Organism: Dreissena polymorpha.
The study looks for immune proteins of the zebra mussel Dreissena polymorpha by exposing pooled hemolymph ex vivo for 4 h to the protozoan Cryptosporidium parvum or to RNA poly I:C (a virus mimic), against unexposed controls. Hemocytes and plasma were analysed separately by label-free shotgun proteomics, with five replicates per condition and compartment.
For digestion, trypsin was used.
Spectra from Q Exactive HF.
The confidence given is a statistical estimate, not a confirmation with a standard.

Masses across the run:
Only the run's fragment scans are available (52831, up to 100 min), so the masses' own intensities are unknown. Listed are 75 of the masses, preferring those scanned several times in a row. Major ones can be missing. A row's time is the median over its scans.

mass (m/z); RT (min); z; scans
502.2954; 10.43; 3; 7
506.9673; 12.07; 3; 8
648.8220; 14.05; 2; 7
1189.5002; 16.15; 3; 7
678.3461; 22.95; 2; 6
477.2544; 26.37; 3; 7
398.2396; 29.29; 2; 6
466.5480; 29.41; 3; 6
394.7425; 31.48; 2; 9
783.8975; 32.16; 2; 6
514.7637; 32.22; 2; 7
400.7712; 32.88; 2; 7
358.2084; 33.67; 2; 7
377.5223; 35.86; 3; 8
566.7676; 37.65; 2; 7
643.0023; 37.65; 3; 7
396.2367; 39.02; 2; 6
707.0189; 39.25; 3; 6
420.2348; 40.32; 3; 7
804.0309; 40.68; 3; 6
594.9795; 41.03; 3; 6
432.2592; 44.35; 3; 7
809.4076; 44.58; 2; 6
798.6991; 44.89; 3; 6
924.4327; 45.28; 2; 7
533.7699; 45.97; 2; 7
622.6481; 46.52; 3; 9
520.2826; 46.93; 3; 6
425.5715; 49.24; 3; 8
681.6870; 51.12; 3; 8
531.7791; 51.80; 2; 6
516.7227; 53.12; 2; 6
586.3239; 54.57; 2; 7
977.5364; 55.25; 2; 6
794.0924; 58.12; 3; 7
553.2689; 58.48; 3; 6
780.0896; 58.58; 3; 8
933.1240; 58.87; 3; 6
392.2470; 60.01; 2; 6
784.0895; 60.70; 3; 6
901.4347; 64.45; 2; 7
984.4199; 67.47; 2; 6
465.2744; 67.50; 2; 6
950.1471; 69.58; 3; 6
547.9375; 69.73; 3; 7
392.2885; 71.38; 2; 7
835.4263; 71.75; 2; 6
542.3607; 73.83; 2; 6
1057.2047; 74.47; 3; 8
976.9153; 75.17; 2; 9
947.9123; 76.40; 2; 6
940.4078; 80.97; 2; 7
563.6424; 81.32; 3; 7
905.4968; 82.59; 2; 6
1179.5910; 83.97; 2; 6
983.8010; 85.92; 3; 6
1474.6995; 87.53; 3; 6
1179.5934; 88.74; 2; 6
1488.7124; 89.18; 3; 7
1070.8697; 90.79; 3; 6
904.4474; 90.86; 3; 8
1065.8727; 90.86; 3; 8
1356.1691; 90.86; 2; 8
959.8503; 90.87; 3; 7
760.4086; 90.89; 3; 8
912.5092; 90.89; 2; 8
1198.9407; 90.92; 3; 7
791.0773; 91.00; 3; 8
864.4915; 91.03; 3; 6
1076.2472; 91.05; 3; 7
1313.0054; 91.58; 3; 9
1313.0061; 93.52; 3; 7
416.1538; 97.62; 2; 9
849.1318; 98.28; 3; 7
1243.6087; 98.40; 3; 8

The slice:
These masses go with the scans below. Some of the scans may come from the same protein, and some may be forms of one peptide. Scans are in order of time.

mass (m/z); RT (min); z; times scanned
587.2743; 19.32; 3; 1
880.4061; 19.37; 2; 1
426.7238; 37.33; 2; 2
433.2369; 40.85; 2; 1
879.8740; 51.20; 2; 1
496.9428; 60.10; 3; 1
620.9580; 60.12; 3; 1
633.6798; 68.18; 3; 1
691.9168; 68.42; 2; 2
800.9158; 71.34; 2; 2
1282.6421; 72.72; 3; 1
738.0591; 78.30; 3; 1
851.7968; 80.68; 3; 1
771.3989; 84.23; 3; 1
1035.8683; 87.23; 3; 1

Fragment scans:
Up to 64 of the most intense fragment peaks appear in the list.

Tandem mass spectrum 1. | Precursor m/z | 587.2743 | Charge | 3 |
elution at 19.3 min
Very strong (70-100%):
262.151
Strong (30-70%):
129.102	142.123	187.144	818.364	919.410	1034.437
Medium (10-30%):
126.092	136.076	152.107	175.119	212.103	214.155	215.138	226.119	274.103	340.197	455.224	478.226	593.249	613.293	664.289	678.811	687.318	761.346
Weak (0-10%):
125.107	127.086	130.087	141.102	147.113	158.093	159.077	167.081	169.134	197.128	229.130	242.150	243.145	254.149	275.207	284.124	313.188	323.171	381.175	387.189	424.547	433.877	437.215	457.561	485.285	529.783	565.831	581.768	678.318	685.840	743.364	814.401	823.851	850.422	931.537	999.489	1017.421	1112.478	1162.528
Possible sequences:
* LTGDPNKDTGPADTDSR (0.99)
From: BRO1 domain-containing protein (DPMN_094536, A0A9D4R2R7)
What each peak is: y1-17 = 158.093 | int. TG = 159.077 | y1 = 175.119 | a2 = 187.144 | b2-18 = 197.128 | int. PN = 212.103 | b2 = 215.138 | int. GPA = 226.119 | int. NK = 243.145 | b3-18 = 254.149 | y2 = 262.151 | int. TGD = 274.103 | int. PAD = 284.124 | int. PNK = 340.197 | y7(2+) = 381.175 | b4 = 387.189 | int. DPNK = 455.224 | y4 = 478.226 | y11(2+) = 581.768 | y5 = 593.249 | int. PNKDTG = 613.293 | y6 = 664.289 | y13-18(2+) = 678.318 | y13-17(2+) = 678.811 | y13(2+) = 687.318 | y7 = 761.346 | y8 = 818.364 | y16(2+) = 823.851 | y9 = 919.410 | b10 = 999.489 | y10-17 = 1017.421 | y10 = 1034.437 | y11 = 1162.528

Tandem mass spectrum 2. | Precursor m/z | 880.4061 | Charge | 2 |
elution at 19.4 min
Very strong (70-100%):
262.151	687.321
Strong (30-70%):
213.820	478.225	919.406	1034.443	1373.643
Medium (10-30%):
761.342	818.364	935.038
Same neutral mass as scan 1, at another charge and at about the same time. The peaks in common include scan 1's y2, y4, y7, y8, y9, y10 and y13(2+).
Possible sequences:
* LTGDPNKDTGPADTDSR (0.90)
From: BRO1 domain-containing protein (DPMN_094536, A0A9D4R2R7)
What each peak is: y2 = 262.151 | y4 = 478.225 | y13(2+) = 687.321 | y7 = 761.342 | y8 = 818.364 | y9 = 919.406 | y10 = 1034.443 | y13 = 1373.643

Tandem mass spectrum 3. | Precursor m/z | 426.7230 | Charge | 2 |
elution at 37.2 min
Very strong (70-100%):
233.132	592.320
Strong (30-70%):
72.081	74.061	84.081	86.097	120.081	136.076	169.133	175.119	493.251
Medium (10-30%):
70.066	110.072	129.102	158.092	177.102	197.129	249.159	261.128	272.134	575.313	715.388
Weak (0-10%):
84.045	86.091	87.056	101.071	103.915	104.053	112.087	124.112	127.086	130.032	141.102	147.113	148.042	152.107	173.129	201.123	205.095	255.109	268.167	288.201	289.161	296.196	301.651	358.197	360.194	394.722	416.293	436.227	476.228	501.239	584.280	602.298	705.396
Possible sequences:
* M[Oxidation]IVGFNR (0.99)
From: Ras GTPase-activating-like protein IQGAP1 (DPMN_106592, A0A9D4K591)
What each peak is: immonium V = 72.081 | immonium L/I = 86.097 | immonium N = 87.056 | immonium M = 104.053 | immonium R-17 = 112.087 | immonium F = 120.081 | y1-17 = 158.092 | y1 = 175.119 | int. GF-28 = 177.102 | b2-64 = 197.129 | int. GF = 205.095 | a2 = 233.132 | b2 = 261.128 | y2-17 = 272.134 | y2 = 289.161 | b3-64 = 296.196 | b3 = 360.194 | precursor-64(2+) = 394.722 | y3 = 436.227 | y4-17 = 476.228 | y4 = 493.251 | y5 = 592.320 | y6 = 705.396

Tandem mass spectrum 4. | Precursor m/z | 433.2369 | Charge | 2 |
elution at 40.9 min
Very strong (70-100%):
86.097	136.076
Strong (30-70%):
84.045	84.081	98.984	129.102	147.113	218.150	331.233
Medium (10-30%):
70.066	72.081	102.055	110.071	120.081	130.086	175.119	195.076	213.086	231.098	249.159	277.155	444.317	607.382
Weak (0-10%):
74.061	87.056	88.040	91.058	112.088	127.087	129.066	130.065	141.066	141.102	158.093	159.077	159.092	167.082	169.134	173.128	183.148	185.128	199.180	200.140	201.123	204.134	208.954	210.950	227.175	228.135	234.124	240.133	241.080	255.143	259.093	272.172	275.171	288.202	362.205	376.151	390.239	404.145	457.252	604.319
Possible sequences:
* EEYLLAK (0.98)
From: Ras GTPase-activating-like protein IQGAP1 (DPMN_106592, A0A9D4K591)
What each peak is: immonium E-18 = 84.045 | immonium K-17 = 84.081 | immonium L/I = 86.097 | a1 = 102.055 | y1-18 = 129.102 | y1-17 = 130.086 | immonium Y = 136.076 | y1 = 147.113 | int. LA = 185.128 | int. LL-28 = 199.180 | y2-18 = 200.140 | y2-17 = 201.123 | y2 = 218.150 | int. LL = 227.175 | a2 = 231.098 | b2-18 = 241.080 | int. YL-28 = 249.159 | b2 = 259.093 | int. YL = 277.155 | y3 = 331.233 | int. YLL = 390.239 | b3-18 = 404.145 | y4 = 444.317 | y5 = 607.382

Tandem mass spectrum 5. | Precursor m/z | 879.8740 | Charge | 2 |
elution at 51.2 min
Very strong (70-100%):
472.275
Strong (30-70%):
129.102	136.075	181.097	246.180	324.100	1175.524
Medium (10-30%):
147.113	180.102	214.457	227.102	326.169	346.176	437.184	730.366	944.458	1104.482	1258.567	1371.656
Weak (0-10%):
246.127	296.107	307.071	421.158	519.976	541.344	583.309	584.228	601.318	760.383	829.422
Possible sequences:
* YC[Carbamidomethyl]LM[Oxidation]AC[Carbamidomethyl]DVEEPEVK (0.99)
From: Ras GTPase-activating-like protein IQGAP1 (DPMN_106592, A0A9D4K591)
What each peak is: y1-18 = 129.102 | immonium Y = 136.075 | y1 = 147.113 | int. EP = 227.102 | y2 = 246.180 | a2 = 296.107 | b2 = 324.100 | int. PEV = 326.169 | int. C[Carbamidomethyl]LM[Oxidation] = 421.158 | b3 = 437.184 | y4 = 472.275 | y5-18 = 583.309 | y5 = 601.318 | y6 = 730.366 | y7 = 829.422 | y8 = 944.458 | y9 = 1104.482 | y10 = 1175.524 | y11-64 = 1258.567

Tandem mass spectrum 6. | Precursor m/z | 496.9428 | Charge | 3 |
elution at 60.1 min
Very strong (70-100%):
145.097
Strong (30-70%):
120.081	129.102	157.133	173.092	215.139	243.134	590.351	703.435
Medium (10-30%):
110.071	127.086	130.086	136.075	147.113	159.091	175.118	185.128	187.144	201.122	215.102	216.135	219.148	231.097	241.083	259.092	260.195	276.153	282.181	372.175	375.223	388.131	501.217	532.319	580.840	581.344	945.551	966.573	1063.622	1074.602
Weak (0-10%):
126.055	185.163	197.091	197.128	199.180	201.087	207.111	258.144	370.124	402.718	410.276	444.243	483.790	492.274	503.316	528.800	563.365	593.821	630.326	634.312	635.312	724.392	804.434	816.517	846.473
Possible sequences:
* TALEEEIISKVEK (0.99)
From: Ras GTPase-activating-like protein IQGAP1 (DPMN_106592, A0A9D4K591)
What each peak is: y1-18 = 129.102 | y1-17 = 130.086 | a2 = 145.097 | y1 = 147.113 | b2 = 173.092 | y2-18 = 258.144 | y2 = 276.153 | int. EEE-18 = 370.124 | int. LEE = 372.175 | y3 = 375.223 | int. EEE = 388.131 | int. SKVE = 444.243 | int. LEEE = 501.217 | y4 = 503.316 | y9-18(2+) = 528.800 | y5 = 590.351 | y6 = 703.435 | y7 = 816.517 | y8 = 945.551 | y9 = 1074.602

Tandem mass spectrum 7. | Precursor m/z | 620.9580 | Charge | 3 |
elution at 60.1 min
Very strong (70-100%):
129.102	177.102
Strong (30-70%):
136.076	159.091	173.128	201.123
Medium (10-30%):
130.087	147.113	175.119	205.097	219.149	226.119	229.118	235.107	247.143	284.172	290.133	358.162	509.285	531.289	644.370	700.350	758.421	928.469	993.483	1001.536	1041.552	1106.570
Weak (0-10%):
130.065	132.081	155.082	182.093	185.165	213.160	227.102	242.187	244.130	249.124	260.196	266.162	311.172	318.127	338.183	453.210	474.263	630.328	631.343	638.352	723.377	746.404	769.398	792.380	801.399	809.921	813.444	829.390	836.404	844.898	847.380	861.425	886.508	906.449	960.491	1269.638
Possible sequences:
* GFGGDSAYLSHMNTYIK (0.99)
From: Ras GTPase-activating-like protein IQGAP1 (DPMN_106592, A0A9D4K591)
What each peak is: y1-18 = 129.102 | y1-17 = 130.087 | immonium Y = 136.076 | y1 = 147.113 | a2 = 177.102 | b2 = 205.097 | y2 = 260.196 | int. LSH = 338.183 | y5 = 638.352 | y6 = 769.398 | y7 = 906.449 | y8 = 993.483 | y9 = 1106.570 | y10 = 1269.638
Further peaks fit a co-eluting peptide: LKDLEFIDKNIGGLER, 3+, precursor 620.68. Ions: y1 = 175.119 | b2 = 242.187 | y5 = 531.289 | y6 = 644.370 | b6 = 746.404 | y7 = 758.421 | y8 = 886.508 | y9 = 1001.536

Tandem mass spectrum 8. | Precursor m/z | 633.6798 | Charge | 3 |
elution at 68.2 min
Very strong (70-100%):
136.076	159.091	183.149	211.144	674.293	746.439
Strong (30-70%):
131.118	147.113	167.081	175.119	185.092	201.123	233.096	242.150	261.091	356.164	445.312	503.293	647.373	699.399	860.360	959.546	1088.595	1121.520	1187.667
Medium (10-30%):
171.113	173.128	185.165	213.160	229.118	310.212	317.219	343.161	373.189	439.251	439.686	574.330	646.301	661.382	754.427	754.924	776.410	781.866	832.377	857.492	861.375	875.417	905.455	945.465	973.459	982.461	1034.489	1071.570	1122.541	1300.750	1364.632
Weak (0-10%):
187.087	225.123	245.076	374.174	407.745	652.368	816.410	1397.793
Possible sequences:
* EMLQPLVENVVSDKGLK (0.99)
From: Ras GTPase-activating-like protein IQGAP1 (DPMN_106592, A0A9D4K591)
What each peak is: y1 = 147.113 | a2 = 233.096 | b2 = 261.091 | int. PLV = 310.212 | y3 = 317.219 | int. VEN = 343.161 | b3-18 = 356.164 | int. MLQ = 373.189 | b3 = 374.174 | y4 = 445.312 | y6 = 647.373 | int. PLVENV = 652.368 | y13(2+) = 699.399 | y7 = 746.439 | y14-18(2+) = 754.427 | y14-17(2+) = 754.924 | y9 = 959.546 | y10-17 = 1071.570 | y10 = 1088.595 | y11 = 1187.667 | y12 = 1300.750 | y13 = 1397.793

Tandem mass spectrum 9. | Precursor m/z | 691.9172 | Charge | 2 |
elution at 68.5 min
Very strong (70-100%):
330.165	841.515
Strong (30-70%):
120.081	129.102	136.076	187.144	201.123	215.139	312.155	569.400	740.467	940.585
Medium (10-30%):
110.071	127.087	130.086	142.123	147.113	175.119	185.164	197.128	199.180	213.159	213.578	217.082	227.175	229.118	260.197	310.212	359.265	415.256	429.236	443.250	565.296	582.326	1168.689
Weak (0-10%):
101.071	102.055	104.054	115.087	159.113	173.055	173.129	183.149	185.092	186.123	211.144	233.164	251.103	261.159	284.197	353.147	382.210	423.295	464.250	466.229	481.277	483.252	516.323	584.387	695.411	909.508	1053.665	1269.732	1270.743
Possible sequences:
* ITDIVTGNPLVIK (0.99)
From: Ras GTPase-activating-like protein IQGAP1 (DPMN_106592, A0A9D4K591)
What each peak is: y1-18 = 129.102 | y1-17 = 130.086 | y1 = 147.113 | int. VT-28 = 173.129 | int. PL-28 = 183.149 | int. IV-28 = 185.164 | a2 = 187.144 | b2-18 = 197.128 | int. VT = 201.123 | int. PL = 211.144 | int. IV = 213.159 | b2 = 215.139 | int. TD = 217.082 | int. DI = 229.118 | y2 = 260.197 | int. PLV = 310.212 | b3-18 = 312.155 | b3 = 330.165 | y3 = 359.265 | int. GNPL = 382.210 | a4 = 415.256 | int. PLVI = 423.295 | int. TDIV = 429.236 | b4 = 443.250 | y5 = 569.400 | y7 = 740.467 | y8 = 841.515 | y9 = 940.585 | y10 = 1053.665 | y11 = 1168.689 | y12 = 1269.732

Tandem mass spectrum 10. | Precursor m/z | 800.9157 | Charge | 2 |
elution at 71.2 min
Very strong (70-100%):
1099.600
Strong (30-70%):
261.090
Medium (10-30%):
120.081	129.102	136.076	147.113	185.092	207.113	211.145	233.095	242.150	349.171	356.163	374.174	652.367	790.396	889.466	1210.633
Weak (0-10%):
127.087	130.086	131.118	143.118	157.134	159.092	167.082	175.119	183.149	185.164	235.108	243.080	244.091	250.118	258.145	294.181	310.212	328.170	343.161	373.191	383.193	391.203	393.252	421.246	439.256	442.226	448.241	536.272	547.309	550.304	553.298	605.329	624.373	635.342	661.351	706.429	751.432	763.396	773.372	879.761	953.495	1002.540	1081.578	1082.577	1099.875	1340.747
Against scan 8, this peptide measures about 298.20 Da lighter. Recurring here: scan 8's b2, b3 and y1. Moved by the same mass: that scan's y6 to 349.171 (y3 here), y7 to 448.241 (y4 here), y9 to 661.351 (y6 here), y10 to 790.396 (y7 here), y11 to 889.466 (y8 here).
Possible sequences:
* EMLQPLVENVVSDK (0.99)
From: Ras GTPase-activating-like protein IQGAP1 (DPMN_106592, A0A9D4K591)
What each peak is: y1-18 = 129.102 | y1-17 = 130.086 | y1 = 147.113 | int. PL-28 = 183.149 | int. PL = 211.145 | a2 = 233.095 | int. LQ = 242.150 | b2-18 = 243.080 | int. EN = 244.091 | b2 = 261.090 | int. PLV = 310.212 | int. VEN = 343.161 | y3 = 349.171 | b3-18 = 356.163 | int. MLQ = 373.191 | b3 = 374.174 | int. PLVE = 439.256 | y4 = 448.241 | y5 = 547.309 | y10(2+) = 550.304 | int. PLVEN = 553.298 | y11-18(2+) = 605.329 | int. PLVENV = 652.367 | y6 = 661.351 | y7-17 = 773.372 | y7 = 790.396 | y8 = 889.466 | y9 = 1002.540 | y10-17 = 1082.577 | y10 = 1099.600 | y11-17 = 1210.633 | y12 = 1340.747

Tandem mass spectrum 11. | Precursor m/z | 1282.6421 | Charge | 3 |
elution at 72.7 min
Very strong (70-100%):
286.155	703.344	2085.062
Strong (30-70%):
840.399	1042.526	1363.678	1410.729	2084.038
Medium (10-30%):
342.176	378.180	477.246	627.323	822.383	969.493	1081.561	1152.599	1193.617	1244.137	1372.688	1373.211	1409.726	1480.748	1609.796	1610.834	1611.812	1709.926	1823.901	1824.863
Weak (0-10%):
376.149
Possible sequences:
* VWVNQQESETGVTSTLPYDVSIEQALKHPEVC[Carbamidomethyl]AK via the M+3 peak (0.90)
From: Ras GTPase-activating-like protein IQGAP1 (DPMN_106592, A0A9D4K591)
What each peak is: b2 = 286.155 | int. VNQ = 342.176 | int. PYD = 376.149 | y3 = 378.180 | y4 = 477.246 | b5 = 627.323 | y6 = 703.344 | y7-18 = 822.383 | y7 = 840.399 | y18(2+) = 1042.526 | y9 = 1081.561 | y10 = 1152.599 | y25-17(2+) = 1363.678 | y12 = 1409.726 | y12 M+1 = 1410.729 | y16 = 1823.901 | y18 = 2084.038

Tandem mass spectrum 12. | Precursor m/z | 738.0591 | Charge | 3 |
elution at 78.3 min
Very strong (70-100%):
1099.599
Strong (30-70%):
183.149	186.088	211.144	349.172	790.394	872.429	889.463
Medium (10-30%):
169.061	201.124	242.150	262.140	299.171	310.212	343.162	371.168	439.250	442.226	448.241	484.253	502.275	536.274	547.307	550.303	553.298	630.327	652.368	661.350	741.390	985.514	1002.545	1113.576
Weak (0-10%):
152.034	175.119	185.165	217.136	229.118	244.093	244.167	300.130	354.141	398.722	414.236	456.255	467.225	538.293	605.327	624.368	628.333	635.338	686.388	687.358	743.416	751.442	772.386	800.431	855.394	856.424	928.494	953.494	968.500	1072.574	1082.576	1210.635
Compared with scan 10, the neutral mass is about 611.34 Da heavier. Recurring here: scan 10's y4, y5, y6, y7, y8, y9, y10 and y10(2+). Shifted by that mass: that scan's b2 to 872.429 (b8 here), b3 to 985.514 (b9 here).
Possible sequences:
* GQNALKEMLQPLVENVVSDK (0.99)
From: Ras GTPase-activating-like protein IQGAP1 (DPMN_106592, A0A9D4K591)
What each peak is: b2-17 = 169.061 | int. PL-28 = 183.149 | b2 = 186.088 | int. VE-28 = 201.124 | int. PL = 211.144 | int. VE = 229.118 | int. LQ = 242.150 | int. EN = 244.093 | y2 = 262.140 | int. NAL = 299.171 | b3 = 300.130 | int. PLV = 310.212 | int. VEN = 343.162 | y3 = 349.172 | b4-17 = 354.141 | b4 = 371.168 | y4 = 448.241 | a5 = 456.255 | b5-17 = 467.225 | b5 = 484.253 | y5 = 547.307 | y10(2+) = 550.303 | int. PLVEN = 553.298 | y11-18(2+) = 605.327 | int. PLVENV = 652.368 | y6 = 661.350 | b7 = 741.390 | y7-18 = 772.386 | y7 = 790.394 | b8 = 872.429 | y8 = 889.463 | b9 = 985.514 | y9 = 1002.545 | y10-17 = 1082.576 | y10 = 1099.599 | b10 = 1113.576 | b11 = 1210.635

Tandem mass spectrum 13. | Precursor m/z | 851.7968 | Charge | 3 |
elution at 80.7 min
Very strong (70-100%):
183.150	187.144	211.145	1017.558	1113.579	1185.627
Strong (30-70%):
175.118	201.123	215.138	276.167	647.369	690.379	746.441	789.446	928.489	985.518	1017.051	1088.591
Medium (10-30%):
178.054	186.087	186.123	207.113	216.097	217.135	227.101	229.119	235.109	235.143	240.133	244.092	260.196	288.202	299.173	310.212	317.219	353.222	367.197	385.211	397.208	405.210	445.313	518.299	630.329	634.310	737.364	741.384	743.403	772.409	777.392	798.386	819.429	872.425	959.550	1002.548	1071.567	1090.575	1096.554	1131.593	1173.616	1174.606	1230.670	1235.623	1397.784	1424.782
Possible sequences: unidentified

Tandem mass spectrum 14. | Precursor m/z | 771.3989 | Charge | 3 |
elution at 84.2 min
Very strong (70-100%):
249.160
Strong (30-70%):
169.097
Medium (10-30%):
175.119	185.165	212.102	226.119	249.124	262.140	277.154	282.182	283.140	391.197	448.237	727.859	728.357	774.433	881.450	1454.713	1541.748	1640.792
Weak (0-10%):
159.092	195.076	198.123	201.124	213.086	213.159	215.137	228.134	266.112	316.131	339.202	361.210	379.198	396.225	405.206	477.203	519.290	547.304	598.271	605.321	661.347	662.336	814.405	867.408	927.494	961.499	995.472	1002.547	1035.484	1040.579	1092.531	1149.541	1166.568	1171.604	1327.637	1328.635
Possible sequences:
* YINPAIVSPDAFDIINVSVDK with a sodium ion in place of a proton (+21.982 Da); the site is not settled (0.90)
From: Ras GTPase-activating-like protein IQGAP1 (DPMN_106592, A0A9D4K591)
What each peak is: int. PA = 169.097 | int. IV-28 = 185.165 | int. NP = 212.102 | int. IV = 213.159 | int. IN = 228.134 | a2 = 249.160 | y2 = 262.140 | b2 = 277.154 | int. PAI = 282.182 | int. NPA = 283.140 | y3 = 361.210 | b3 = 391.197 | int. INPA = 396.225 | y4 = 448.237 | y5 = 547.304 | y6 = 661.347 | y13(2+) = 727.859 | y13(2+) M+1 = 728.357 | y7 = 774.433 | y18(2+) = 961.499 | y9 = 1002.547 | b10 = 1092.531 | y13 = 1454.713 | y14 = 1541.748 | y15 = 1640.792

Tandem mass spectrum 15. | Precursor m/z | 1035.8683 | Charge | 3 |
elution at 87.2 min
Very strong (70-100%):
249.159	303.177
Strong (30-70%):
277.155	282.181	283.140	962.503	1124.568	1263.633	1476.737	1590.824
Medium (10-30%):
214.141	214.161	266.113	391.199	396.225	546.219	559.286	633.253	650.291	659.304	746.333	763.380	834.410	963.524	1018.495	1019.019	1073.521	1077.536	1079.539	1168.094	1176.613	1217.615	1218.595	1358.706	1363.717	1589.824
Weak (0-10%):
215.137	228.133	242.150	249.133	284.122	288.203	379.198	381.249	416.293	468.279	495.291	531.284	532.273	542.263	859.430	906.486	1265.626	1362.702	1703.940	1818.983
Against scan 14, this peptide measures about 793.41 Da heavier. Shared peaks include that scan's b2 and b3. Moved by the same mass, divided by the ion's charge: that scan's y13(2+) to 1124.568 (y20(2+) here).
Possible sequences:
* YINPAIVSPDAFDIINVSVDKALTMDQR (0.99)
From: Ras GTPase-activating-like protein IQGAP1 (DPMN_106592, A0A9D4K591)
What each peak is: int. LT = 215.137 | int. IN = 228.133 | a2 = 249.159 | b2 = 277.155 | int. PAI = 282.181 | int. NPA = 283.140 | int. PDA = 284.122 | y2 = 303.177 | int. PAIV = 381.249 | b3 = 391.199 | int. INPA = 396.225 | int. PAIVS = 468.279 | b5-17 = 542.263 | int. PDAFD = 546.219 | b5 = 559.286 | y5 = 650.291 | int. PDAFDI = 659.304 | y6 = 763.380 | y7 = 834.410 | y8 = 962.503 | y9 = 1077.536 | y20(2+) = 1124.568 | y21(2+) = 1168.094 | y10 = 1176.613 | y22(2+) = 1217.615 | y11 = 1263.633 | y23-17(2+) = 1265.626 | y12 = 1362.702 | y12 M+1 = 1363.717 | y13 = 1476.737 | y14 = 1589.824 | y14 M+1 = 1590.824

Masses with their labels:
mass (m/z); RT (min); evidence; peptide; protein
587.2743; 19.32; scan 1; LTGDPNKDTGPADTDSR; BRO1 domain-containing protein (A0A9D4R2R7)
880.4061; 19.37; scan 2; LTGDPNKDTGPADTDSR; BRO1 domain-containing protein (A0A9D4R2R7)
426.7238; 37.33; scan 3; M[Oxidation]IVGFNR; Ras GTPase-activating-like protein IQGAP1 (A0A9D4K591)
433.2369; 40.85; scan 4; EEYLLAK; Ras GTPase-activating-like protein IQGAP1 (A0A9D4K591)
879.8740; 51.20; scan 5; YC[Carbamidomethyl]LM[Oxidation]AC[Carbamidomethyl]DVEEPEVK; Ras GTPase-activating-like protein IQGAP1 (A0A9D4K591)
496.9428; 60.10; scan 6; TALEEEIISKVEK; Ras GTPase-activating-like protein IQGAP1 (A0A9D4K591)
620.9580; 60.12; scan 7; GFGGDSAYLSHMNTYIK; Ras GTPase-activating-like protein IQGAP1 (A0A9D4K591)
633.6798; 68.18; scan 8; EMLQPLVENVVSDKGLK; Ras GTPase-activating-like protein IQGAP1 (A0A9D4K591)
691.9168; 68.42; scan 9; ITDIVTGNPLVIK; Ras GTPase-activating-like protein IQGAP1 (A0A9D4K591)
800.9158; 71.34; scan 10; EMLQPLVENVVSDK; Ras GTPase-activating-like protein IQGAP1 (A0A9D4K591)
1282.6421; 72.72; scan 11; VWVNQQESETGVTSTLPYDVSIEQALKHPEVC[Carbamidomethyl]AK via the M+3 peak; Ras GTPase-activating-like protein IQGAP1 (A0A9D4K591)
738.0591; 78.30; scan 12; GQNALKEMLQPLVENVVSDK; Ras GTPase-activating-like protein IQGAP1 (A0A9D4K591)
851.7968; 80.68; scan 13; no label; -
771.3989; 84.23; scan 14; YINPAIVSPDAFDIINVSVDK plus a sodium ion in place of a proton (+21.982 Da), site not determined; Ras GTPase-activating-like protein IQGAP1 (A0A9D4K591)
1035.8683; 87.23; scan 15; YINPAIVSPDAFDIINVSVDKALTMDQR; Ras GTPase-activating-like protein IQGAP1 (A0A9D4K591)

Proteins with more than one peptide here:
- Scans 3, 4, 5, 6, 7, 8, 9, 10, 11, 12, 14 and 15: 12 peptides of Ras GTPase-activating-like protein IQGAP1 (DPMN_106592, A0A9D4K591). These scans cover residues 1140-1146, 1150-1182, 1186-1208, 1219-1252, 1317-1344, 1362-1378 and 1387-1400 of its 1609 residues.